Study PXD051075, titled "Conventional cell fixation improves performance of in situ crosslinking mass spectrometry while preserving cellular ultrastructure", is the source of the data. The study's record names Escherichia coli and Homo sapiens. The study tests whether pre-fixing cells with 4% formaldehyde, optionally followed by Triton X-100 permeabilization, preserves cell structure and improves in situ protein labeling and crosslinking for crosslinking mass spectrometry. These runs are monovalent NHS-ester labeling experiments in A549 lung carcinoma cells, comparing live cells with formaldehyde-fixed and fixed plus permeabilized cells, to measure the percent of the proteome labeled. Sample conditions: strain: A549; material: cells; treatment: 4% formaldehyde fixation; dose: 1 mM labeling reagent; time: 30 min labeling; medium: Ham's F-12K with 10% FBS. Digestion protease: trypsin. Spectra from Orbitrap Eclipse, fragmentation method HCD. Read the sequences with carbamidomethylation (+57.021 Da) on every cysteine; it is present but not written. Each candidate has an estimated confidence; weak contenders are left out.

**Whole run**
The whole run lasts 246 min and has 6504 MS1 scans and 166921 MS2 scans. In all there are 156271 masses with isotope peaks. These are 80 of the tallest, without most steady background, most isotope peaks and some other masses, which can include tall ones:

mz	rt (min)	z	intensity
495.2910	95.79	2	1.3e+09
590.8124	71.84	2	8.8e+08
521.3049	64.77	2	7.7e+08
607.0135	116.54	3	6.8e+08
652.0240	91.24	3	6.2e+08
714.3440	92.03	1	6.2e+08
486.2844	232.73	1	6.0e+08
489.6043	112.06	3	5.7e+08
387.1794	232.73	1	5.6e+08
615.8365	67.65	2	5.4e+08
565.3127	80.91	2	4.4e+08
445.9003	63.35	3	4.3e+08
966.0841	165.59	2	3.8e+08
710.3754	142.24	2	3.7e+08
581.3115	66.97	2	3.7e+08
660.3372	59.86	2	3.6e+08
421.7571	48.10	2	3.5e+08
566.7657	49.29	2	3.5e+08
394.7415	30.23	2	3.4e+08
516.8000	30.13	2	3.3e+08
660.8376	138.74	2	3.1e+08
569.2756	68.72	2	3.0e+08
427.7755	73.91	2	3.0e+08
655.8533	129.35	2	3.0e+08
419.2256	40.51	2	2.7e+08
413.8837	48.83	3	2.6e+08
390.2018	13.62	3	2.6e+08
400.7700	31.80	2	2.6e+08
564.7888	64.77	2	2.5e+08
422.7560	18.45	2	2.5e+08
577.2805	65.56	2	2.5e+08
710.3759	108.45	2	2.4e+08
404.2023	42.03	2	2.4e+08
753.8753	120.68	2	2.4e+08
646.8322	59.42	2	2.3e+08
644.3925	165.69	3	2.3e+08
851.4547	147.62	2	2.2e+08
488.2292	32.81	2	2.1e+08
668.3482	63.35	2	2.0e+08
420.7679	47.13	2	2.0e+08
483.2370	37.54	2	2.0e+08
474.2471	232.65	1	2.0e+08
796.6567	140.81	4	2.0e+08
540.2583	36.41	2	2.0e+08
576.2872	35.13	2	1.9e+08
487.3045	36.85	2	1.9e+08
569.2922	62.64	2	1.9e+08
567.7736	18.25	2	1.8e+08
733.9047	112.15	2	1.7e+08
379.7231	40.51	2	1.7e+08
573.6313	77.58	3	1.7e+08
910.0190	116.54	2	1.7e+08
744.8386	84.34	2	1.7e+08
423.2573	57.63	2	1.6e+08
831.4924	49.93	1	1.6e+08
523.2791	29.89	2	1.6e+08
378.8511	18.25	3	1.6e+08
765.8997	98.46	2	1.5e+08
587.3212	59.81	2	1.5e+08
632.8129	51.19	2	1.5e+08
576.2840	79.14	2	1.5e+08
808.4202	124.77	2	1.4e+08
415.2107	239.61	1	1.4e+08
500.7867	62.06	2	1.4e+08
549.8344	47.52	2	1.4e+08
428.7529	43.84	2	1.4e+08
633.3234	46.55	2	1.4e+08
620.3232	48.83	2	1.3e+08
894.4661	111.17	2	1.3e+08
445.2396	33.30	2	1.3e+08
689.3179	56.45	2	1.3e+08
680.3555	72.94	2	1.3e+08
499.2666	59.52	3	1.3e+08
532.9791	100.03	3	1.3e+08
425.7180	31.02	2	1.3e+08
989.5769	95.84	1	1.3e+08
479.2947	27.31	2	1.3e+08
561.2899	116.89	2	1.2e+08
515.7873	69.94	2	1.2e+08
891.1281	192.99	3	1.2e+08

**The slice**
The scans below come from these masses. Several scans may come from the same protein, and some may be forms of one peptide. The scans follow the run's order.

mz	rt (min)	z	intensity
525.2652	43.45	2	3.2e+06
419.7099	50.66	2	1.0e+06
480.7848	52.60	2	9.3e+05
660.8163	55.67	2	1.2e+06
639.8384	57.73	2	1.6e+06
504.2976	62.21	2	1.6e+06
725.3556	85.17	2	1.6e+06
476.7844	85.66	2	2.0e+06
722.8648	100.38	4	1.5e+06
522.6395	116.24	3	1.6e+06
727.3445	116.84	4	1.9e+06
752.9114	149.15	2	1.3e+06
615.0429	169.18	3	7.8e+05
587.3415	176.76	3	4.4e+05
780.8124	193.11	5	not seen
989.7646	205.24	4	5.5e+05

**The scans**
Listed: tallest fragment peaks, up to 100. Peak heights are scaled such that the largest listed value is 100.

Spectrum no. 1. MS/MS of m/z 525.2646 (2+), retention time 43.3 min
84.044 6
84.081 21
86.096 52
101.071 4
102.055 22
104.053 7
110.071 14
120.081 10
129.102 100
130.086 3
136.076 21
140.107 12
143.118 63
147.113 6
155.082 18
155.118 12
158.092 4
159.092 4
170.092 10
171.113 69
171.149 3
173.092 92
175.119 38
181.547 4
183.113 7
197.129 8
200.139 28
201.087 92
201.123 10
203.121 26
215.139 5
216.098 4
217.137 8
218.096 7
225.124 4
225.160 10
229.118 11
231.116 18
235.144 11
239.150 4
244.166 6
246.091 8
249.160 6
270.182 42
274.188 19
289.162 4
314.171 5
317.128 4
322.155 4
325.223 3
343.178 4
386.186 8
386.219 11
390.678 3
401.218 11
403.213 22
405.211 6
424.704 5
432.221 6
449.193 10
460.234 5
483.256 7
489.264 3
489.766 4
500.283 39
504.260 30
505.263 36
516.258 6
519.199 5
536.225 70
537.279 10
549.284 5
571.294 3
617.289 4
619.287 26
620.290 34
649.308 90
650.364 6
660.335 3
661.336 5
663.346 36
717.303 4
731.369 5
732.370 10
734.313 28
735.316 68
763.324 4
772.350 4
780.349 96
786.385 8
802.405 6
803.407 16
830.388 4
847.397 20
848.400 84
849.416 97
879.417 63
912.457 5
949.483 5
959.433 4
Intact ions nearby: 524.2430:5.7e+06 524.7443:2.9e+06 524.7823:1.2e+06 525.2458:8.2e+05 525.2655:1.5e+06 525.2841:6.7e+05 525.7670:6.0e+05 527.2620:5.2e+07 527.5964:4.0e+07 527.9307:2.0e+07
Top candidate: AVVMISCNR, very strong, 99%
Protein: Cation-dependent mannose-6-phosphate receptor (M6PR, P20645)
Marked peaks: 86.10: imm(L/I), 104.05: imm(M), 143.12: a2, 158.09: y1-NH3, 171.11: b2, 175.12: y1, 270.18: b3, 289.16: y2, 390.68: y6++, 401.22: b4, 449.19: y3, 516.26: precursor-H2O++, 519.20: y4-NH3, 536.23: y4, 649.31: y5, 763.32: y6-NH3, 780.35: y6, 879.42: y7
Probably co-isolated: AELDDTPMR (2+, m/z 524.24): 201.09: b2, 314.17: b3, 403.21: y3, 504.26: y4, 619.29: y5, 734.31: y6, 847.40: y7

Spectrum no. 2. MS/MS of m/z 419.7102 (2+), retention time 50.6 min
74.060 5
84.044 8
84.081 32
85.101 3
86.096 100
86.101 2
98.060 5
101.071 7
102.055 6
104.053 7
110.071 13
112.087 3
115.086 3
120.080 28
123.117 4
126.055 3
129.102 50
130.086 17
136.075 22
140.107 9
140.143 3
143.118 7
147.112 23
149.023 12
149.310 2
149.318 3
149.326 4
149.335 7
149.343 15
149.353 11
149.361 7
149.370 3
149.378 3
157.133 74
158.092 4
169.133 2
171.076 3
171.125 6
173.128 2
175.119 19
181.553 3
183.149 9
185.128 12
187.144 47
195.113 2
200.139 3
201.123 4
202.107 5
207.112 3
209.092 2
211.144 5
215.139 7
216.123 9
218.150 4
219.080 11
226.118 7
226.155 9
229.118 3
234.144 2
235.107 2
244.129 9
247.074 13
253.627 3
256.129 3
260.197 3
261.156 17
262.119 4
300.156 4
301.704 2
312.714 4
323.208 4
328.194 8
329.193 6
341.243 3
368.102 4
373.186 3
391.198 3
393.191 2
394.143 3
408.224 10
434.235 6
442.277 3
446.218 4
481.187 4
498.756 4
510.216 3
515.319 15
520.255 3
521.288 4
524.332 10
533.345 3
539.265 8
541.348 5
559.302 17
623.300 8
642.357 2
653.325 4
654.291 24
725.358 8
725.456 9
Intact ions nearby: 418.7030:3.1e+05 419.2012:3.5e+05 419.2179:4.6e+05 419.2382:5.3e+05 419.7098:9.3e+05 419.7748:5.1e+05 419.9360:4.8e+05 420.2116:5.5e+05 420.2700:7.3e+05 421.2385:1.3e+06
Top candidate: AIDMFNK, very strong, 99%
Protein: Mitochondrial import receptor subunit TOM70 (TOMM70, O94826)
Marked peaks: 84.08: imm(K-NH3), 86.10: imm(L/I), 104.05: imm(M), 120.08: imm(F), 129.10: y1-H2O, 130.09: y1-NH3, 147.11: y1, 157.13: a2, 185.13: b2, 244.13: y2-NH3, 261.16: y2, 300.16: b3, 391.20: y3-NH3, 394.14: DMF internal, 408.22: y3, 539.27: y4, 654.29: y5

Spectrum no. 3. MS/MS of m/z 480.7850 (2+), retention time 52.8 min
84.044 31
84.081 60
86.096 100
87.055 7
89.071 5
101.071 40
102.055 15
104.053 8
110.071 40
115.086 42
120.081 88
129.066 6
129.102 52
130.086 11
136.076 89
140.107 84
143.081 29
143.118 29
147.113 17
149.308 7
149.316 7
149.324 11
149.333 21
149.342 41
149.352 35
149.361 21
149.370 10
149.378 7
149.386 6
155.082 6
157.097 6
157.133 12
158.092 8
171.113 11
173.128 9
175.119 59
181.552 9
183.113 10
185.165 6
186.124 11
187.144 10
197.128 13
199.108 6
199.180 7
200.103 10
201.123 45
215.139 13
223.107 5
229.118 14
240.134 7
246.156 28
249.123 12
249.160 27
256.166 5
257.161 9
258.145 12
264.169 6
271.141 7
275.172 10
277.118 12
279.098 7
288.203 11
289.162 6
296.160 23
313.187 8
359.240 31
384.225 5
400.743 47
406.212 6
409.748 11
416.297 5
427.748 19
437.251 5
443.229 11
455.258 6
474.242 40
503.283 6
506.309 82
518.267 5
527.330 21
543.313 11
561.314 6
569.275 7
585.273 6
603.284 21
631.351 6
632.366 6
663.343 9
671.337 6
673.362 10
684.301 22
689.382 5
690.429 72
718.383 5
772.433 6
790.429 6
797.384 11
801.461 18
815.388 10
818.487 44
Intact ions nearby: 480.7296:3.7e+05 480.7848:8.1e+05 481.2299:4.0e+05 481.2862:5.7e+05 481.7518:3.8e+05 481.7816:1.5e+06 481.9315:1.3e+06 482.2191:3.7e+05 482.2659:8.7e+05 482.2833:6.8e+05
Top candidate: AAQK[Propionyl]FLAR, strong, 90%
Protein: BRI3-binding protein (BRI3BP, Q8WY22)
Marked peaks: 84.04: imm(Q-NH3), 86.10: imm(L/I), 101.07: imm(Q), 115.09: a2, 120.08: imm(F), 143.08: b2, 158.09: y1-NH3, 175.12: y1, 246.16: y2, 271.14: b3, 359.24: y3, 384.23: AQK[Propionyl] internal, 409.75: y6++, 437.25: b4-H2O, 455.26: b4, 506.31: y4, 690.43: y5, 801.46: y6-NH3, 818.49: y6

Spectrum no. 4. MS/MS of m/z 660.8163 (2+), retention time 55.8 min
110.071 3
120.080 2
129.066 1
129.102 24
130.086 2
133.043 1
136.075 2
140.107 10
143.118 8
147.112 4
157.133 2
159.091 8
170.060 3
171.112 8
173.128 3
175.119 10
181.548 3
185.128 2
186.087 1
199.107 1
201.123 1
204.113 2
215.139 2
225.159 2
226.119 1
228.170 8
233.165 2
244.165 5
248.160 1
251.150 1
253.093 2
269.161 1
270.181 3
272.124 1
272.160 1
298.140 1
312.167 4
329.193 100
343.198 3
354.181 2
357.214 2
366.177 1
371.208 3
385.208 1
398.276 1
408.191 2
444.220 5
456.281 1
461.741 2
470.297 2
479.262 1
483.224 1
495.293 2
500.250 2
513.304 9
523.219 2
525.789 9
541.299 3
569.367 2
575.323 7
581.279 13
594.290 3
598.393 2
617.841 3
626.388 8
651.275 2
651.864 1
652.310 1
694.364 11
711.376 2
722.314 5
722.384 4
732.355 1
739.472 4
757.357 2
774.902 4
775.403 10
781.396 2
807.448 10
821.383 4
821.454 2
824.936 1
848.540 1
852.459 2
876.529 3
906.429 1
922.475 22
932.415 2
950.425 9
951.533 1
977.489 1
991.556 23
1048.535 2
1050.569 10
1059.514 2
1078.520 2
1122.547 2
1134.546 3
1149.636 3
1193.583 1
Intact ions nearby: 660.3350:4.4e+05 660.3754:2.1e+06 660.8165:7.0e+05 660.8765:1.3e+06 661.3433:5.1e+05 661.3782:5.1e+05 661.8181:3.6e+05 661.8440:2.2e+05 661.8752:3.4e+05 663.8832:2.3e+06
Top candidate: WK[Propionyl]EVAQDCTK, weak, 40%; alternatively something else, weak, 60%
Protein: Mitochondrial import receptor subunit TOM70 (TOMM70, O94826), if the peptide is right
Marked peaks: 129.10: y1-H2O, 130.09: y1-NH3, 133.04: imm(C(cam)), 147.11: y1, 159.09: imm(W), 248.16: y2, 354.18: b2-NH3, 371.21: b2, 408.19: y3, 483.22: b3-NH3, 500.25: b3, 523.22: y4, 651.28: y5, 722.31: y6, 821.38: y7, 932.42: y8-H2O, 950.43: y8, 1134.55: y9

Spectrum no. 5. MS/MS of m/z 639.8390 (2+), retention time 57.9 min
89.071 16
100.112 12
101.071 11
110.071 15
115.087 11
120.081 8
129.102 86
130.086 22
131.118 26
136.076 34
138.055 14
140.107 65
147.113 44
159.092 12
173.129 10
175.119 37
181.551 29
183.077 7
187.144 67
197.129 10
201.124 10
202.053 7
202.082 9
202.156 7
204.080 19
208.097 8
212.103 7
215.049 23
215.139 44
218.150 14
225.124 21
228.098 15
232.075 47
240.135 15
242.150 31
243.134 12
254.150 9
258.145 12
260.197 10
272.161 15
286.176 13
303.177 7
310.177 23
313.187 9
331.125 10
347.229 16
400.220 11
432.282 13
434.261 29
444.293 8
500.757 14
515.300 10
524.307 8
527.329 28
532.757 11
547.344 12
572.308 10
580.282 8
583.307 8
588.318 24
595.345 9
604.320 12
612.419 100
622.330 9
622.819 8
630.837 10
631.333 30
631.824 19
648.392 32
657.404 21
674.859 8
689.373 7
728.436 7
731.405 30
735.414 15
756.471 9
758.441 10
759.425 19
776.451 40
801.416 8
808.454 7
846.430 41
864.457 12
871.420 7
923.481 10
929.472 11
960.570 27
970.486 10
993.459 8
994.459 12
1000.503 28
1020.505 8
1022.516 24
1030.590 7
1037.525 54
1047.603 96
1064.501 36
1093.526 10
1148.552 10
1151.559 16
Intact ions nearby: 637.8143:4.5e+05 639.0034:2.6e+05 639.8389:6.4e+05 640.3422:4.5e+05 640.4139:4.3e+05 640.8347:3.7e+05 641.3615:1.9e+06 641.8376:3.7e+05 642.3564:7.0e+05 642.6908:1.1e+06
Top candidate: ACSK[Propionyl]QTLSSLK, strong, 90%
Protein: N-acylneuraminate cytidylyltransferase (CMAS, Q8NFW8)
Marked peaks: 101.07: imm(Q), 129.10: y1-H2O, 130.09: y1-NH3, 147.11: y1, 204.08: a2, 232.08: b2, 260.20: y2, 347.23: y3, 400.22: SK[Propionyl]Q internal, 434.26: y4, 515.30: y9-H2O++, 524.31: y9++, 547.34: y5, 604.32: y10++, 630.84: precursor-H2O++, 648.39: y6, 758.44: y7-H2O, 759.43: y7-NH3, 776.45: y7, 960.57: y8, 1047.60: y9

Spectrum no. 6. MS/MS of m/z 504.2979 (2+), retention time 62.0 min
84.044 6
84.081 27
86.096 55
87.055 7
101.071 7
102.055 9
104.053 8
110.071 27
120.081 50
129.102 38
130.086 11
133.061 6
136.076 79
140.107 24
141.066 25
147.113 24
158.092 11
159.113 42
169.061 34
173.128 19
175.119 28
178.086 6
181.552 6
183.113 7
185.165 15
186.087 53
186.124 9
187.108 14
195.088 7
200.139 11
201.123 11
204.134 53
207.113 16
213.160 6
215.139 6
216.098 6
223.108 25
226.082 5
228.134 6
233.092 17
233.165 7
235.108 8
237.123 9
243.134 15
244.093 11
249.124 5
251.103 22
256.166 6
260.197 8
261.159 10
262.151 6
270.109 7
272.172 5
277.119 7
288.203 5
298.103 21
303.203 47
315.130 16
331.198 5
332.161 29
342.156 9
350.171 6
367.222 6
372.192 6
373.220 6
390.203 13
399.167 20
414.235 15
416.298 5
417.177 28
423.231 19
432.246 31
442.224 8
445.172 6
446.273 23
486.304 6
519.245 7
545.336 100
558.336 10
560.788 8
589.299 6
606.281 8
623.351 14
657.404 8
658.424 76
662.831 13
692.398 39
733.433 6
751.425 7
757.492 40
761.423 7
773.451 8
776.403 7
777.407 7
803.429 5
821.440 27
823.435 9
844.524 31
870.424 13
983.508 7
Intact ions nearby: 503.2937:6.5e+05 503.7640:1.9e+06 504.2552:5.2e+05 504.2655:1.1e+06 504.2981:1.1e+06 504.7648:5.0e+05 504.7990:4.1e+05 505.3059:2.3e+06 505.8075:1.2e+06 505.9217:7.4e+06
Top candidate: SYVLERIK, very strong, 98%
Protein: Cytochrome P450 2C18 (CYP2C18, P33260)
Marked peaks: 84.04: imm(E-H2O), 84.08: imm(K-NH3), 86.10: imm(L/I), 102.06: imm(E), 129.10: y1-H2O, 130.09: y1-NH3, 136.08: imm(Y), 147.11: y1, 223.11: a2, 233.09: b2-H2O, 251.10: b2, 260.20: y2, 332.16: b3-H2O, 350.17: b3, 416.30: y3, 545.34: y4, 658.42: y5, 757.49: y6
Probably co-isolated: ANEFLEVGK (2+, m/z 503.76): 186.09: b2, 204.13: y2, 303.20: y3, 315.13: b3, 432.25: y4, 692.40: y6, 821.44: y7

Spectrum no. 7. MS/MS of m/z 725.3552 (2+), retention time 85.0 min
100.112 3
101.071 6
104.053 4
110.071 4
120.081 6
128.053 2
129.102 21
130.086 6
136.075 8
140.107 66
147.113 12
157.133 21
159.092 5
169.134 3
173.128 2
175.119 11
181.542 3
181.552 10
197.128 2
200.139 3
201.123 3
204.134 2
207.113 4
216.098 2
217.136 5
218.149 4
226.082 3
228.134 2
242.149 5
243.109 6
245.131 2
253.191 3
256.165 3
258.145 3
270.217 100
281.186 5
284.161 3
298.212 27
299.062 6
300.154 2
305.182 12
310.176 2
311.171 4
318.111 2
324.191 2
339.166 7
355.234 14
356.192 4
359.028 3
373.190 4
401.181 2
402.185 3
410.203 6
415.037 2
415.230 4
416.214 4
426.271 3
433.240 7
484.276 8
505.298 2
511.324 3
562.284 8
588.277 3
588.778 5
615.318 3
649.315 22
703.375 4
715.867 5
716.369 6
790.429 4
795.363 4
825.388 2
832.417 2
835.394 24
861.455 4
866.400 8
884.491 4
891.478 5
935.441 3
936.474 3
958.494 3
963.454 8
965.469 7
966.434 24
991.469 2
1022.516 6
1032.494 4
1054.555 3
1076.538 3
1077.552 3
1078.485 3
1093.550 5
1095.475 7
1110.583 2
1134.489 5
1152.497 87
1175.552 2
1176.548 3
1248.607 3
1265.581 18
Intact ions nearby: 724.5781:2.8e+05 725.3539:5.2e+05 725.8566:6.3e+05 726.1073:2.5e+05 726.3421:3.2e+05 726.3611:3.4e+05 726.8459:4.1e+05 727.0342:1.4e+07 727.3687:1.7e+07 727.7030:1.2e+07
Top candidate: K[Propionyl]LGEMWSEQSAK, strong, 90%
Protein: High mobility group protein B2 (HMGB2, P26583)
Marked peaks: 101.07: imm(Q), 104.05: imm(M), 129.10: y1-H2O, 130.09: y1-NH3, 147.11: y1, 157.13: a1, 159.09: imm(W), 200.14: y2-H2O, 201.12: y2-NH3, 216.10: QS internal, 218.15: y2, 270.22: a2, 281.19: b2-NH3, 298.21: b2, 300.15: LGE internal, 305.18: y3, 318.11: GEM internal, 355.23: b3, 415.23: y4-H2O, 416.21: y4-NH3, 433.24: y4, 484.28: b4, 562.28: y5, 615.32: b5, 649.32: y6, 835.39: y7, 966.43: y8, 1095.48: y9, 1134.49: y10-H2O, 1152.50: y10, 1265.58: y11

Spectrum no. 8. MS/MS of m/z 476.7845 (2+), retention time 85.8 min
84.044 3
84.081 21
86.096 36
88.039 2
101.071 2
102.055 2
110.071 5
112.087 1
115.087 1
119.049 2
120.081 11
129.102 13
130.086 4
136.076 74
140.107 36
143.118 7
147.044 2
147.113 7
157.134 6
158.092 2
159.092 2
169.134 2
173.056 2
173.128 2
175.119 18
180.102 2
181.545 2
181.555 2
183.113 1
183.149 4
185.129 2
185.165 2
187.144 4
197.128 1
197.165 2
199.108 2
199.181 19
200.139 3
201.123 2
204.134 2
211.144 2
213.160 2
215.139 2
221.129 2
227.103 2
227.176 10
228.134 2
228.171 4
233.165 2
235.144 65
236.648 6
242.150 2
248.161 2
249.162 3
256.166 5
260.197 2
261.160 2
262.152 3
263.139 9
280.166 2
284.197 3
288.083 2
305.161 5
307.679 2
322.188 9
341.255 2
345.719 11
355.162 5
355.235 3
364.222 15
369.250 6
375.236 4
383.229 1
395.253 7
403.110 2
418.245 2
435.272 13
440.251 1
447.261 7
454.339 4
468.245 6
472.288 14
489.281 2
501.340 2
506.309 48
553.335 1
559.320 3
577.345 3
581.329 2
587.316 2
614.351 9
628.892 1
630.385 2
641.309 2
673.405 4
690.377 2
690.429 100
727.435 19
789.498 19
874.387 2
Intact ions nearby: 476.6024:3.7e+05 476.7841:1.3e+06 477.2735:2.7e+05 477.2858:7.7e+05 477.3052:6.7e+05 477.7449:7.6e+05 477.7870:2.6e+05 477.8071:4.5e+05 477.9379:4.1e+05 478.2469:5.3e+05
Top candidate: YVK[Propionyl]ALFR, strong, 90%
Protein: Mitochondrial import receptor subunit TOM70 (TOMM70, O94826)
Marked peaks: 86.10: imm(L/I), 112.09: imm(R-NH3), 120.08: imm(F), 136.08: imm(Y), 157.13: AL-CO internal, 158.09: y1-NH3, 175.12: y1, 185.13: AL internal, 228.17: K[Propionyl]A-CO internal, 233.17: LF-CO internal, 235.14: a2, 256.17: K[Propionyl]A internal, 261.16: LF internal, 263.14: b2, 284.20: VK[Propionyl] internal, 305.16: y2-NH3, 307.68: b5-NH3++, 322.19: y2, 345.72: y5++, 355.24: VK[Propionyl]A internal, 369.25: K[Propionyl]AL internal, 395.25: y6++, 418.25: y3-NH3, 435.27: y3, 447.26: b3, 489.28: y4-NH3, 506.31: y4, 614.35: b5-NH3, 673.41: y5-NH3, 690.43: y5, 789.50: y6

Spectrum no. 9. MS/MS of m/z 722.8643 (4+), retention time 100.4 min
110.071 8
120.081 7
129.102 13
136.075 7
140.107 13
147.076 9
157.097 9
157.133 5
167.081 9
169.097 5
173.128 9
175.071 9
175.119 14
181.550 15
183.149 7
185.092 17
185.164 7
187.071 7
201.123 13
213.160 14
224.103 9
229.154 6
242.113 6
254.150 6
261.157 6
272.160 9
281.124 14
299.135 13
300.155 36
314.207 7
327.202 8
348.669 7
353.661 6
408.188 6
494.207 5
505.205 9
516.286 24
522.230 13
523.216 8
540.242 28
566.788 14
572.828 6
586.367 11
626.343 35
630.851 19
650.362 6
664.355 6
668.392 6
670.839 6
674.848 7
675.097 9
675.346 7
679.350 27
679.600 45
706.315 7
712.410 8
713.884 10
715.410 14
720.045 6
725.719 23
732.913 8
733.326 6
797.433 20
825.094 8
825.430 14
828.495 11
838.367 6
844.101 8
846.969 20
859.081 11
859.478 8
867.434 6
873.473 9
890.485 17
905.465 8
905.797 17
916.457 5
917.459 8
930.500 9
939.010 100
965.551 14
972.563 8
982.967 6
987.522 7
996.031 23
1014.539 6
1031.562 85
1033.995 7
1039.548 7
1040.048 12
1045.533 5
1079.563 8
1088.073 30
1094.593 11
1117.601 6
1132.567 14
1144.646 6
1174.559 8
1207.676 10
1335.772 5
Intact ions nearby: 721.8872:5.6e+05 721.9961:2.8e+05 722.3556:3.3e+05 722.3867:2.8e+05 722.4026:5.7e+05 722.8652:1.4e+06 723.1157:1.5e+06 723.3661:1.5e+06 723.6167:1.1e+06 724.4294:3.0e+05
Top candidate: SSPSGPSNPSNPSVEEKLEHLEK[Propionyl]QVR, strong, 85%; alternatively something else, very weak, 15%
Protein: BRI3-binding protein (BRI3BP, Q8WY22)
Marked peaks: 110.07: imm(H), 147.08: a2, 175.07: b2, 175.12: y1, 224.10: PSG-H2O internal, 242.11: PSG internal, 281.12: PSN-H2O internal, 299.14: PSN internal, 540.24: PSGPSN internal, 586.37: y4, 626.34: y15+++, 664.36: y16+++, 668.39: y10++, 679.35: y24++++, 679.60: y24++++ isotope, 715.41: y5, 725.72: y18+++, 732.91: y11++, 797.43: y12++, 825.09: y21+++, 825.43: y21+++ isotope, 828.50: y6, 844.10: y22+++, 846.97: y13++, 890.49: y14++, 930.50: y15-NH3++, 939.01: y15++, 965.55: y7, 987.52: y16-NH3++, 996.03: y16++, 1039.55: y17++, 1040.05: y17++ isotope, 1079.56: y18-NH3++, 1088.07: y18++, 1094.59: y8, 1207.68: y9, 1335.77: y10

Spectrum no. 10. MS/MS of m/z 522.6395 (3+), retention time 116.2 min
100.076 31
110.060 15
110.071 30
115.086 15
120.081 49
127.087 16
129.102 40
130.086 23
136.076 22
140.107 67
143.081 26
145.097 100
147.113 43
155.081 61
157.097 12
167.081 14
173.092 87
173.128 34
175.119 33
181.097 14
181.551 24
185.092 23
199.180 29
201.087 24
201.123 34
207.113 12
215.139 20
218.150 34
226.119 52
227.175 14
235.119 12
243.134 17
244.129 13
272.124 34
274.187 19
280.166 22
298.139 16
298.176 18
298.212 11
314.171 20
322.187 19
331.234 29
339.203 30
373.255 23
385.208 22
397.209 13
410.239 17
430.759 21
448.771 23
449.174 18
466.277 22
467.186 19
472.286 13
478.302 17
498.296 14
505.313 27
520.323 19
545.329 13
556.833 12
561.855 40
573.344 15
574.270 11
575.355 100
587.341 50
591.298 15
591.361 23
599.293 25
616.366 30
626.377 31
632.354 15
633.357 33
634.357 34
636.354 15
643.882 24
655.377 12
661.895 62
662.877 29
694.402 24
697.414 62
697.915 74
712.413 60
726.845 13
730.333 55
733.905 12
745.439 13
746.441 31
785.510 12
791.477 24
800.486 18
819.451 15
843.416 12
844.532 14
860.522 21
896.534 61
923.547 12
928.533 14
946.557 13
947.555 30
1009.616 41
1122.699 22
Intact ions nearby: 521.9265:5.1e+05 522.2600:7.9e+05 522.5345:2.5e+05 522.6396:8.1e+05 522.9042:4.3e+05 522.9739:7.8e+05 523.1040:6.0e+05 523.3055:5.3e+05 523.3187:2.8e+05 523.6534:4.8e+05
Top candidate: ATAAELLK[Propionyl]HPFLAK, strong, 90%
Protein: Serine/threonine-protein kinase PAK 4 (PAK4, O96013)
Marked peaks: 110.07: imm(H), 120.08: imm(F), 129.10: y1-H2O, 130.09: y1-NH3, 145.10: a2, 147.11: y1, 155.08: b2-H2O, 173.09: b2, 201.12: y2-NH3, 218.15: y2, 226.12: b3-H2O, 244.13: b3, 272.12: AAE internal, 314.17: AEL internal, 331.23: y3, 385.21: AAEL internal, 448.77: y7++, 478.30: y4, 505.31: y8++, 561.86: y9++, 575.36: y5, 626.38: y10++, 661.90: y11++, 697.41: y12++, 697.92: y12++ isotope, 712.41: y6, 896.53: y7, 1009.62: y8, 1122.70: y9

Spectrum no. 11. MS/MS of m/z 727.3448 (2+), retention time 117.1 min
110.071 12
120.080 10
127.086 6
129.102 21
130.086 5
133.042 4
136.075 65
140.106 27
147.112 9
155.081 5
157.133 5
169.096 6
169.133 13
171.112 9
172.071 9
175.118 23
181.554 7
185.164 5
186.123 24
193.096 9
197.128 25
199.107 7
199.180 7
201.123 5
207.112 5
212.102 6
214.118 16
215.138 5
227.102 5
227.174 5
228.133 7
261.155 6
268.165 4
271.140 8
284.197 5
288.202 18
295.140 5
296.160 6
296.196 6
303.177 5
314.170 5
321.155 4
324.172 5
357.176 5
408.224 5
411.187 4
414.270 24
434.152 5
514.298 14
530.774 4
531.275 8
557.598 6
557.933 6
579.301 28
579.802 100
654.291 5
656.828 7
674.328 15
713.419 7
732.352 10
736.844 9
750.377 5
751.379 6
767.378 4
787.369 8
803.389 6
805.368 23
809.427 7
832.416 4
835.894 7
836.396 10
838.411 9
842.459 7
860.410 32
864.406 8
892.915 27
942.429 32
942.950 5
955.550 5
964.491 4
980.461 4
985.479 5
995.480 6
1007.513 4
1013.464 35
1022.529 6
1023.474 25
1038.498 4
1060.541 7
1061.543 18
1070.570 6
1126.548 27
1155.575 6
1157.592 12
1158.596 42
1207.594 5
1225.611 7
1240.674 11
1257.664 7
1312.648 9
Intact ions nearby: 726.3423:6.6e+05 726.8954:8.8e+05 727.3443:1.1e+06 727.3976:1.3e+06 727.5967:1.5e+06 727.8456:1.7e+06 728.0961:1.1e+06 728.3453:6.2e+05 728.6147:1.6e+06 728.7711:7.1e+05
Top candidate: GNMEK[Propionyl]AIDMFNK, weak, 40%; alternatively something else, weak, 60%
Protein: Mitochondrial import receptor subunit TOM70 (TOMM70, O94826), if the peptide is right
Marked peaks: 120.08: imm(F), 129.10: y1-H2O, 130.09: y1-NH3, 147.11: y1, 172.07: b2, 261.16: y2, 408.22: y3, 654.29: y5, 767.38: y6, 838.41: y7, 1022.53: y8

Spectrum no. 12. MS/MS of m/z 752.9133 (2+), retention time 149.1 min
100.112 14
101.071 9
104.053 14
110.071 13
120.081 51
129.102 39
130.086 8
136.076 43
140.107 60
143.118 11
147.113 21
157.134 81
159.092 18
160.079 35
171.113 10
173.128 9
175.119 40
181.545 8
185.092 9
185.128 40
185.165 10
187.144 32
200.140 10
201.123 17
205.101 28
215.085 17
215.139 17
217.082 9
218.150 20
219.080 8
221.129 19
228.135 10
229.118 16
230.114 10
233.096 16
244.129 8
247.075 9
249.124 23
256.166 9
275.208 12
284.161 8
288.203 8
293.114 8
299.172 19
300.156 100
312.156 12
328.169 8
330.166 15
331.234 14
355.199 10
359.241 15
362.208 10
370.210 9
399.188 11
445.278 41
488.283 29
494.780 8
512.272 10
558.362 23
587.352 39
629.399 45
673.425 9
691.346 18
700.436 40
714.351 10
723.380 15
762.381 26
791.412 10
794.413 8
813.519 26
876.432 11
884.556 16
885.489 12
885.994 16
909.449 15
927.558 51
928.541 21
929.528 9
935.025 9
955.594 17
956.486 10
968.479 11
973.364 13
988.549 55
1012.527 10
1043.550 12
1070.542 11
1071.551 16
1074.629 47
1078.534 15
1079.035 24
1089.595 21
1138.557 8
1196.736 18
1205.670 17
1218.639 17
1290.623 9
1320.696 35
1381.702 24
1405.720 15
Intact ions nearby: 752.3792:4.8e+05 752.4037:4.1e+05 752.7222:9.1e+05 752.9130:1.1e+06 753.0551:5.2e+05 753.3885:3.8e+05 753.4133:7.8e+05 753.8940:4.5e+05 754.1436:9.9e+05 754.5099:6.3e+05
Relative to scan 2, the neutral mass is about 666.41 Da heavier. Shared peaks include scan 2's b2, b3 and y1. Moved by the same mass: scan 2's y2 to 927.56 (y8 here), y3 to 1074.63 (y9 here), y4 to 1205.67 (y10 here), y5 to 1320.70 (y11 here).
Top candidate: AIDMFNK[Propionyl]AINLAK, strong, 90%
Protein: Mitochondrial import receptor subunit TOM70 (TOMM70, O94826)
Marked peaks: 104.05: imm(M), 120.08: imm(F), 129.10: y1-H2O, 130.09: y1-NH3, 147.11: y1, 157.13: a2, 185.13: b2, 200.14: y2-H2O, 201.12: y2-NH3, 218.15: y2, 299.17: AIN internal, 300.16: b3, 331.23: y3, 370.21: NK[Propionyl]A internal, 445.28: y4, 558.36: y5, 629.40: y6, 813.52: y7, 876.43: b7, 927.56: y8, 1074.63: y9, 1205.67: y10, 1320.70: y11

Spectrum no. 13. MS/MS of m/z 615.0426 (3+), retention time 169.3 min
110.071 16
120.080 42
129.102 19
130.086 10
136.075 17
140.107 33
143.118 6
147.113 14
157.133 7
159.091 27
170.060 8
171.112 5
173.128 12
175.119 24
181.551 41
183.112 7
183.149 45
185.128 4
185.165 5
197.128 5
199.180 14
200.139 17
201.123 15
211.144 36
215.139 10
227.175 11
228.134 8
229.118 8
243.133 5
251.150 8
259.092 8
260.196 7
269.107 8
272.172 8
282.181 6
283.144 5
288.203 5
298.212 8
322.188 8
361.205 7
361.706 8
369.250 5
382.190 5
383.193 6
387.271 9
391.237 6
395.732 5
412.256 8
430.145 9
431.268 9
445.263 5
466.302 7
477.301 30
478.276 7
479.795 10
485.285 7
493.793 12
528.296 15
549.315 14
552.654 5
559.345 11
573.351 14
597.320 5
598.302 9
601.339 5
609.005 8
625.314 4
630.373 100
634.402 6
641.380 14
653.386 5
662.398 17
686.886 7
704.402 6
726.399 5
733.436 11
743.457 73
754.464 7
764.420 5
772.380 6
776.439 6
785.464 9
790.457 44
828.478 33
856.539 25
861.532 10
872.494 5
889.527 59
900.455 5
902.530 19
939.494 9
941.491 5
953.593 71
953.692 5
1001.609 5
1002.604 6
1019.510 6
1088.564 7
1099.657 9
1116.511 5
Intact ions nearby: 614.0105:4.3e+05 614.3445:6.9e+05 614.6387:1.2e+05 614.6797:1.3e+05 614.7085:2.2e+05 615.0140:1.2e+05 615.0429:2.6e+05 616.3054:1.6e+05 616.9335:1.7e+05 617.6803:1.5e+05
Top candidate: NIK[Propionyl]HLAGVPLIGWVLR at M+1, strong, 90%
Protein: N-acylneuraminate cytidylyltransferase (CMAS, Q8NFW8)
Marked peaks: 110.07: imm(H), 143.12: IG-CO internal, 157.13: LA-CO internal, 159.09: imm(W), 171.11: IG internal, 175.12: y1, 183.15: PL-CO internal, 185.13: LA internal, 197.13: VP internal, 199.18: LI-CO internal, 200.14: a2, 211.14: PL internal, 227.18: LI internal, 228.13: b2, 251.15: HL internal, 288.20: y2, 298.21: IK[Propionyl] internal, 322.19: K[Propionyl]H internal, 387.27: y3, 395.73: b7++, 412.26: b3, 445.26: b8++, 477.30: y8++, 485.29: b9-NH3++, 493.79: b9++, 549.32: b4, 573.35: y4, 630.37: y5, 634.40: a5, 662.40: b5, 733.44: b6, 743.46: y6, 790.46: b7, 856.54: y7, 861.53: a8, 872.49: b8-NH3, 889.53: b8, 953.59: y8, 1099.66: b10

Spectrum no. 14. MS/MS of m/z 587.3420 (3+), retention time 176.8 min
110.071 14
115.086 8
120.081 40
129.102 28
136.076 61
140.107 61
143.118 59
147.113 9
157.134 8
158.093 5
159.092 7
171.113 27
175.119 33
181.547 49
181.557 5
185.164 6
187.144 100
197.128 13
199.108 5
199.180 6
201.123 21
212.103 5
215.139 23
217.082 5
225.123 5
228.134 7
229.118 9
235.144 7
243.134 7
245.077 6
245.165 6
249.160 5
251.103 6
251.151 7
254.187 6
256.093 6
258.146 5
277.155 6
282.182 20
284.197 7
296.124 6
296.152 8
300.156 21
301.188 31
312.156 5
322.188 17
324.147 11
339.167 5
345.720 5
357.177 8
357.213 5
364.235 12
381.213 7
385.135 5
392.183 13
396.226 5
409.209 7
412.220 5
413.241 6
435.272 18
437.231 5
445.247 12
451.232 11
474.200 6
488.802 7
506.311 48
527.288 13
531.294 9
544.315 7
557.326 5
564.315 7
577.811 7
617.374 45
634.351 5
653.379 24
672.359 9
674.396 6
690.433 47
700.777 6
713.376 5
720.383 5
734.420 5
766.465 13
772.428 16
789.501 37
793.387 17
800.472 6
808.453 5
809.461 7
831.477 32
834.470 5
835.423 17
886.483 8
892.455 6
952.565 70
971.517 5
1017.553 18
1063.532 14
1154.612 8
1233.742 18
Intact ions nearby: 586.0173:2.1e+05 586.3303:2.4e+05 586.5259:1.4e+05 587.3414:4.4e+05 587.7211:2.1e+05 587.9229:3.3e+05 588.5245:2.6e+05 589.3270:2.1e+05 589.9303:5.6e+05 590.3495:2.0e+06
Relative to scan 8, the neutral mass is about 807.45 Da heavier. Shared peaks include scan 8's y1, y2, y3, y4, y5, y5++ and y6.
Top candidate: AVELNPK[Propionyl]YVK[Propionyl]ALFR, strong, 90%
Protein: Mitochondrial import receptor subunit TOM70 (TOMM70, O94826)
Marked peaks: 120.08: imm(F), 136.08: imm(Y), 143.12: a2, 158.09: y1-NH3, 171.11: b2, 175.12: y1, 300.16: b3, 322.19: y2, 339.17: ELN-H2O internal, 345.72: y5++, 357.18: ELN internal, 396.23: NPK[Propionyl] internal, 413.24: b4, 435.27: y3, 445.25: PK[Propionyl]Y internal, 506.31: y4, 527.29: b5, 544.32: PK[Propionyl]YV internal, 617.37: y9++, 674.40: y10++, 690.43: y5, 789.50: y6, 808.45: b7, 952.57: y7, 971.52: b8, 1233.74: y9

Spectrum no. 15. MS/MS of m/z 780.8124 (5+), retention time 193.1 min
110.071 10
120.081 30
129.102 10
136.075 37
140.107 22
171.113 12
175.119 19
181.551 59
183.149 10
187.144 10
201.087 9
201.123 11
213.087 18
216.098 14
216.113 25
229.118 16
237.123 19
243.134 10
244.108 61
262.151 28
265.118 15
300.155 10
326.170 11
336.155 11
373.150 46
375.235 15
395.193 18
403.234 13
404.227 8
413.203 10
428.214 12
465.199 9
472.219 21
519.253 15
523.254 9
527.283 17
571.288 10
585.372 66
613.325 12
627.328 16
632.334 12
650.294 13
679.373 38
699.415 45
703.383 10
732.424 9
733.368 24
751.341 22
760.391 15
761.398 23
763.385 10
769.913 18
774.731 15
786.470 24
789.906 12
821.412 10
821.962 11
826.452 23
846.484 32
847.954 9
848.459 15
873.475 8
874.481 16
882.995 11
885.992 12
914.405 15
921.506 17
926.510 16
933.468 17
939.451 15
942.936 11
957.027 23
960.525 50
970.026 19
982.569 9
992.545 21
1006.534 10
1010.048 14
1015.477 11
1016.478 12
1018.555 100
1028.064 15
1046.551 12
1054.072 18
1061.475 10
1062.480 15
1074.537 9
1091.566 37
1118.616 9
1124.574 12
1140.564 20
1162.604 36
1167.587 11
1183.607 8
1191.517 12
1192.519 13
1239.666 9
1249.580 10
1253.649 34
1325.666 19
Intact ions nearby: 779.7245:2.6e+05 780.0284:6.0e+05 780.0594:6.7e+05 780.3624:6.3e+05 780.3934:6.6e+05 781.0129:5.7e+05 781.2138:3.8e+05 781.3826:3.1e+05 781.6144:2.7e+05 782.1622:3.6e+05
Top candidate: VAEQVGIDRGDIPDLSQAPSSLLDALEQHLASLEGKK, very strong, 99%
Protein: Phosphatidylinositol-binding clathrin assembly protein (PICALM, Q13492)
Marked peaks: 110.07: imm(H), 129.10: y1-H2O, 171.11: b2, 300.16: b3, 326.17: DIP internal, 413.20: PDLS internal, 428.21: b4, 527.28: b5, 627.33: b12++, 679.37: y19+++, 732.42: y7, 733.37: b14++, 761.40: y14-NH3++, 769.91: y14++, 789.91: b15++, 826.45: y15++, 874.48: y16-NH3++, 883.00: y16++, 926.51: y17++, 970.03: y18++, 982.57: y9, 1010.05: y19-NH3++, 1018.56: y19++, 1054.07: y20++, 1140.56: b11, 1239.67: y11, 1253.65: b12
Probably co-isolated: GWEVVESDLYAMNFNPIISR (3+, m/z 780.72): 175.12: y1, 244.11: b2, 262.15: y2, 373.15: b3, 375.24: y3, 472.22: b4, 571.29: b5, 585.37: y5, 699.42: y6, 846.48: y7, 960.53: y8, 1015.48: b9, 1091.57: y9, 1162.60: y10, 1249.58: b11, 1325.67: y11

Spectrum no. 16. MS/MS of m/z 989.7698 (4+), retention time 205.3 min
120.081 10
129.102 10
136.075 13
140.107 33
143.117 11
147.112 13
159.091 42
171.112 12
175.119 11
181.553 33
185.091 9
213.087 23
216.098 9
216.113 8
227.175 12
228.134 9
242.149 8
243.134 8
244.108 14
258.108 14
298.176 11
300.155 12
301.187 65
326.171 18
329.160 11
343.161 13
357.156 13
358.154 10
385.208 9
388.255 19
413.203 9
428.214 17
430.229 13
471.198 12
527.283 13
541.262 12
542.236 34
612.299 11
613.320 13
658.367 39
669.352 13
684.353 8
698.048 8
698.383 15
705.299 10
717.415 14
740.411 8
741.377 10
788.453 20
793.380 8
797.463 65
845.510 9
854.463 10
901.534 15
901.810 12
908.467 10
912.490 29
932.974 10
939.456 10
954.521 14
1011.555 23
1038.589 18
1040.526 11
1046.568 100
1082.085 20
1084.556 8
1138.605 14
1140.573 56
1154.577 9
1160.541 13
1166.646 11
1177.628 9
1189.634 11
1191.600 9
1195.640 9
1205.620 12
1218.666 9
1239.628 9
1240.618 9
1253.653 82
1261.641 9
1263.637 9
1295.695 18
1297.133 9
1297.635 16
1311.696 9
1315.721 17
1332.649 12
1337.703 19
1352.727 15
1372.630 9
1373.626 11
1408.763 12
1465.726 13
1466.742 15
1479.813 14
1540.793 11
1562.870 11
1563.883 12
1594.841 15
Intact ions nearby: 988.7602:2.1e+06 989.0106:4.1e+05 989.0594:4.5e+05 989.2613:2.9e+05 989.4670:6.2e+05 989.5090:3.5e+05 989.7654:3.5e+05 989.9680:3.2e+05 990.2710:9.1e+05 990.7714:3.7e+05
Against scan 15, the neutral mass is about 56.02 Da heavier. The peaks in common include scan 15's b2, b3, b4, b5, b11 and b12. Shifted by that mass, divided by the ion's charge: scan 15's y7 to 788.45, y9 to 1038.59, y11 to 1295.70, y15++ to 854.46, y17++ to 954.52.
Top candidate: VAEQVGIDRGDIPDLSQAPSSLLDALEQHLASLEGK[Propionyl]K, strong, 85%; alternatively something else, very weak, 15%
Protein: Phosphatidylinositol-binding clathrin assembly protein (PICALM, Q13492)
Marked peaks: 129.10: y1-H2O, 143.12: a2, 147.11: y1, 171.11: b2, 300.16: b3, 301.19: y8+++, 326.17: DIP internal, 343.16: APSS internal, 385.21: VGID internal, 388.26: y3, 413.20: PDLS internal, 428.21: b4, 527.28: b5, 541.26: PDLSQ internal, 612.30: PDLSQA internal, 613.32: PSSLLD internal, 698.05: y19+++, 698.38: y19+++ isotope, 717.42: y6, 740.41: y13++, 788.45: y7, 854.46: y15++, 901.53: y8, 901.81: y25+++, 932.97: b18++, 954.52: y17++, 1038.59: y9, 1046.57: y19++, 1082.09: y20++, 1140.57: b11, 1166.65: y10, 1189.63: y22++, 1253.65: b12, 1295.70: y11, 1408.76: y12, 1465.73: b14, 1479.81: y13, 1594.84: y14

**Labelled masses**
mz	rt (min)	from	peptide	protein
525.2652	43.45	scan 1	AVVMISCNR	M6PR
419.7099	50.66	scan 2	AIDMFNK	TOMM70
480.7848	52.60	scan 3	AAQK[Propionyl]FLAR	BRI3BP
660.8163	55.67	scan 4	WK[Propionyl]EVAQDCTK (only a guess)	TOMM70, if the peptide is right
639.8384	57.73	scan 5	ACSK[Propionyl]QTLSSLK	CMAS
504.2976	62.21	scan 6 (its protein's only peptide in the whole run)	SYVLERIK	CYP2C18 (rests on one peptide)
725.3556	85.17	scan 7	K[Propionyl]LGEMWSEQSAK	HMGB2
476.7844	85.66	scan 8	YVK[Propionyl]ALFR	TOMM70
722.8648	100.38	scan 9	SSPSGPSNPSNPSVEEKLEHLEK[Propionyl]QVR	BRI3BP
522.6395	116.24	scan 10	ATAAELLK[Propionyl]HPFLAK	PAK4
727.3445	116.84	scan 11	GNMEK[Propionyl]AIDMFNK (only a guess)	TOMM70, if the peptide is right
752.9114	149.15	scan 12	AIDMFNK[Propionyl]AINLAK	TOMM70
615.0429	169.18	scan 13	NIK[Propionyl]HLAGVPLIGWVLR at M+1	CMAS
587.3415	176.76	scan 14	AVELNPK[Propionyl]YVK[Propionyl]ALFR	TOMM70
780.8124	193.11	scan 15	VAEQVGIDRGDIPDLSQAPSSLLDALEQHLASLEGKK	PICALM
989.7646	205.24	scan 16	VAEQVGIDRGDIPDLSQAPSSLLDALEQHLASLEGK[Propionyl]K	PICALM

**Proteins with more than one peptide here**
- Scans 2, 8, 12 and 14: 4 peptides of Mitochondrial import receptor subunit TOM70 (TOMM70, O94826). These scans cover residues 179-192 and 564-576 of its 608 residues. Scans 4 and 11 may belong here too.
- Scans 3 and 9: 2 peptides of BRI3-binding protein (BRI3BP, Q8WY22). These scans cover residues 68-75 and 207-232 of its 251 residues.
- Scans 5 and 13: 2 peptides of N-acylneuraminate cytidylyltransferase (CMAS, Q8NFW8). These scans cover residues 62-77 and 328-338 of its 434 residues.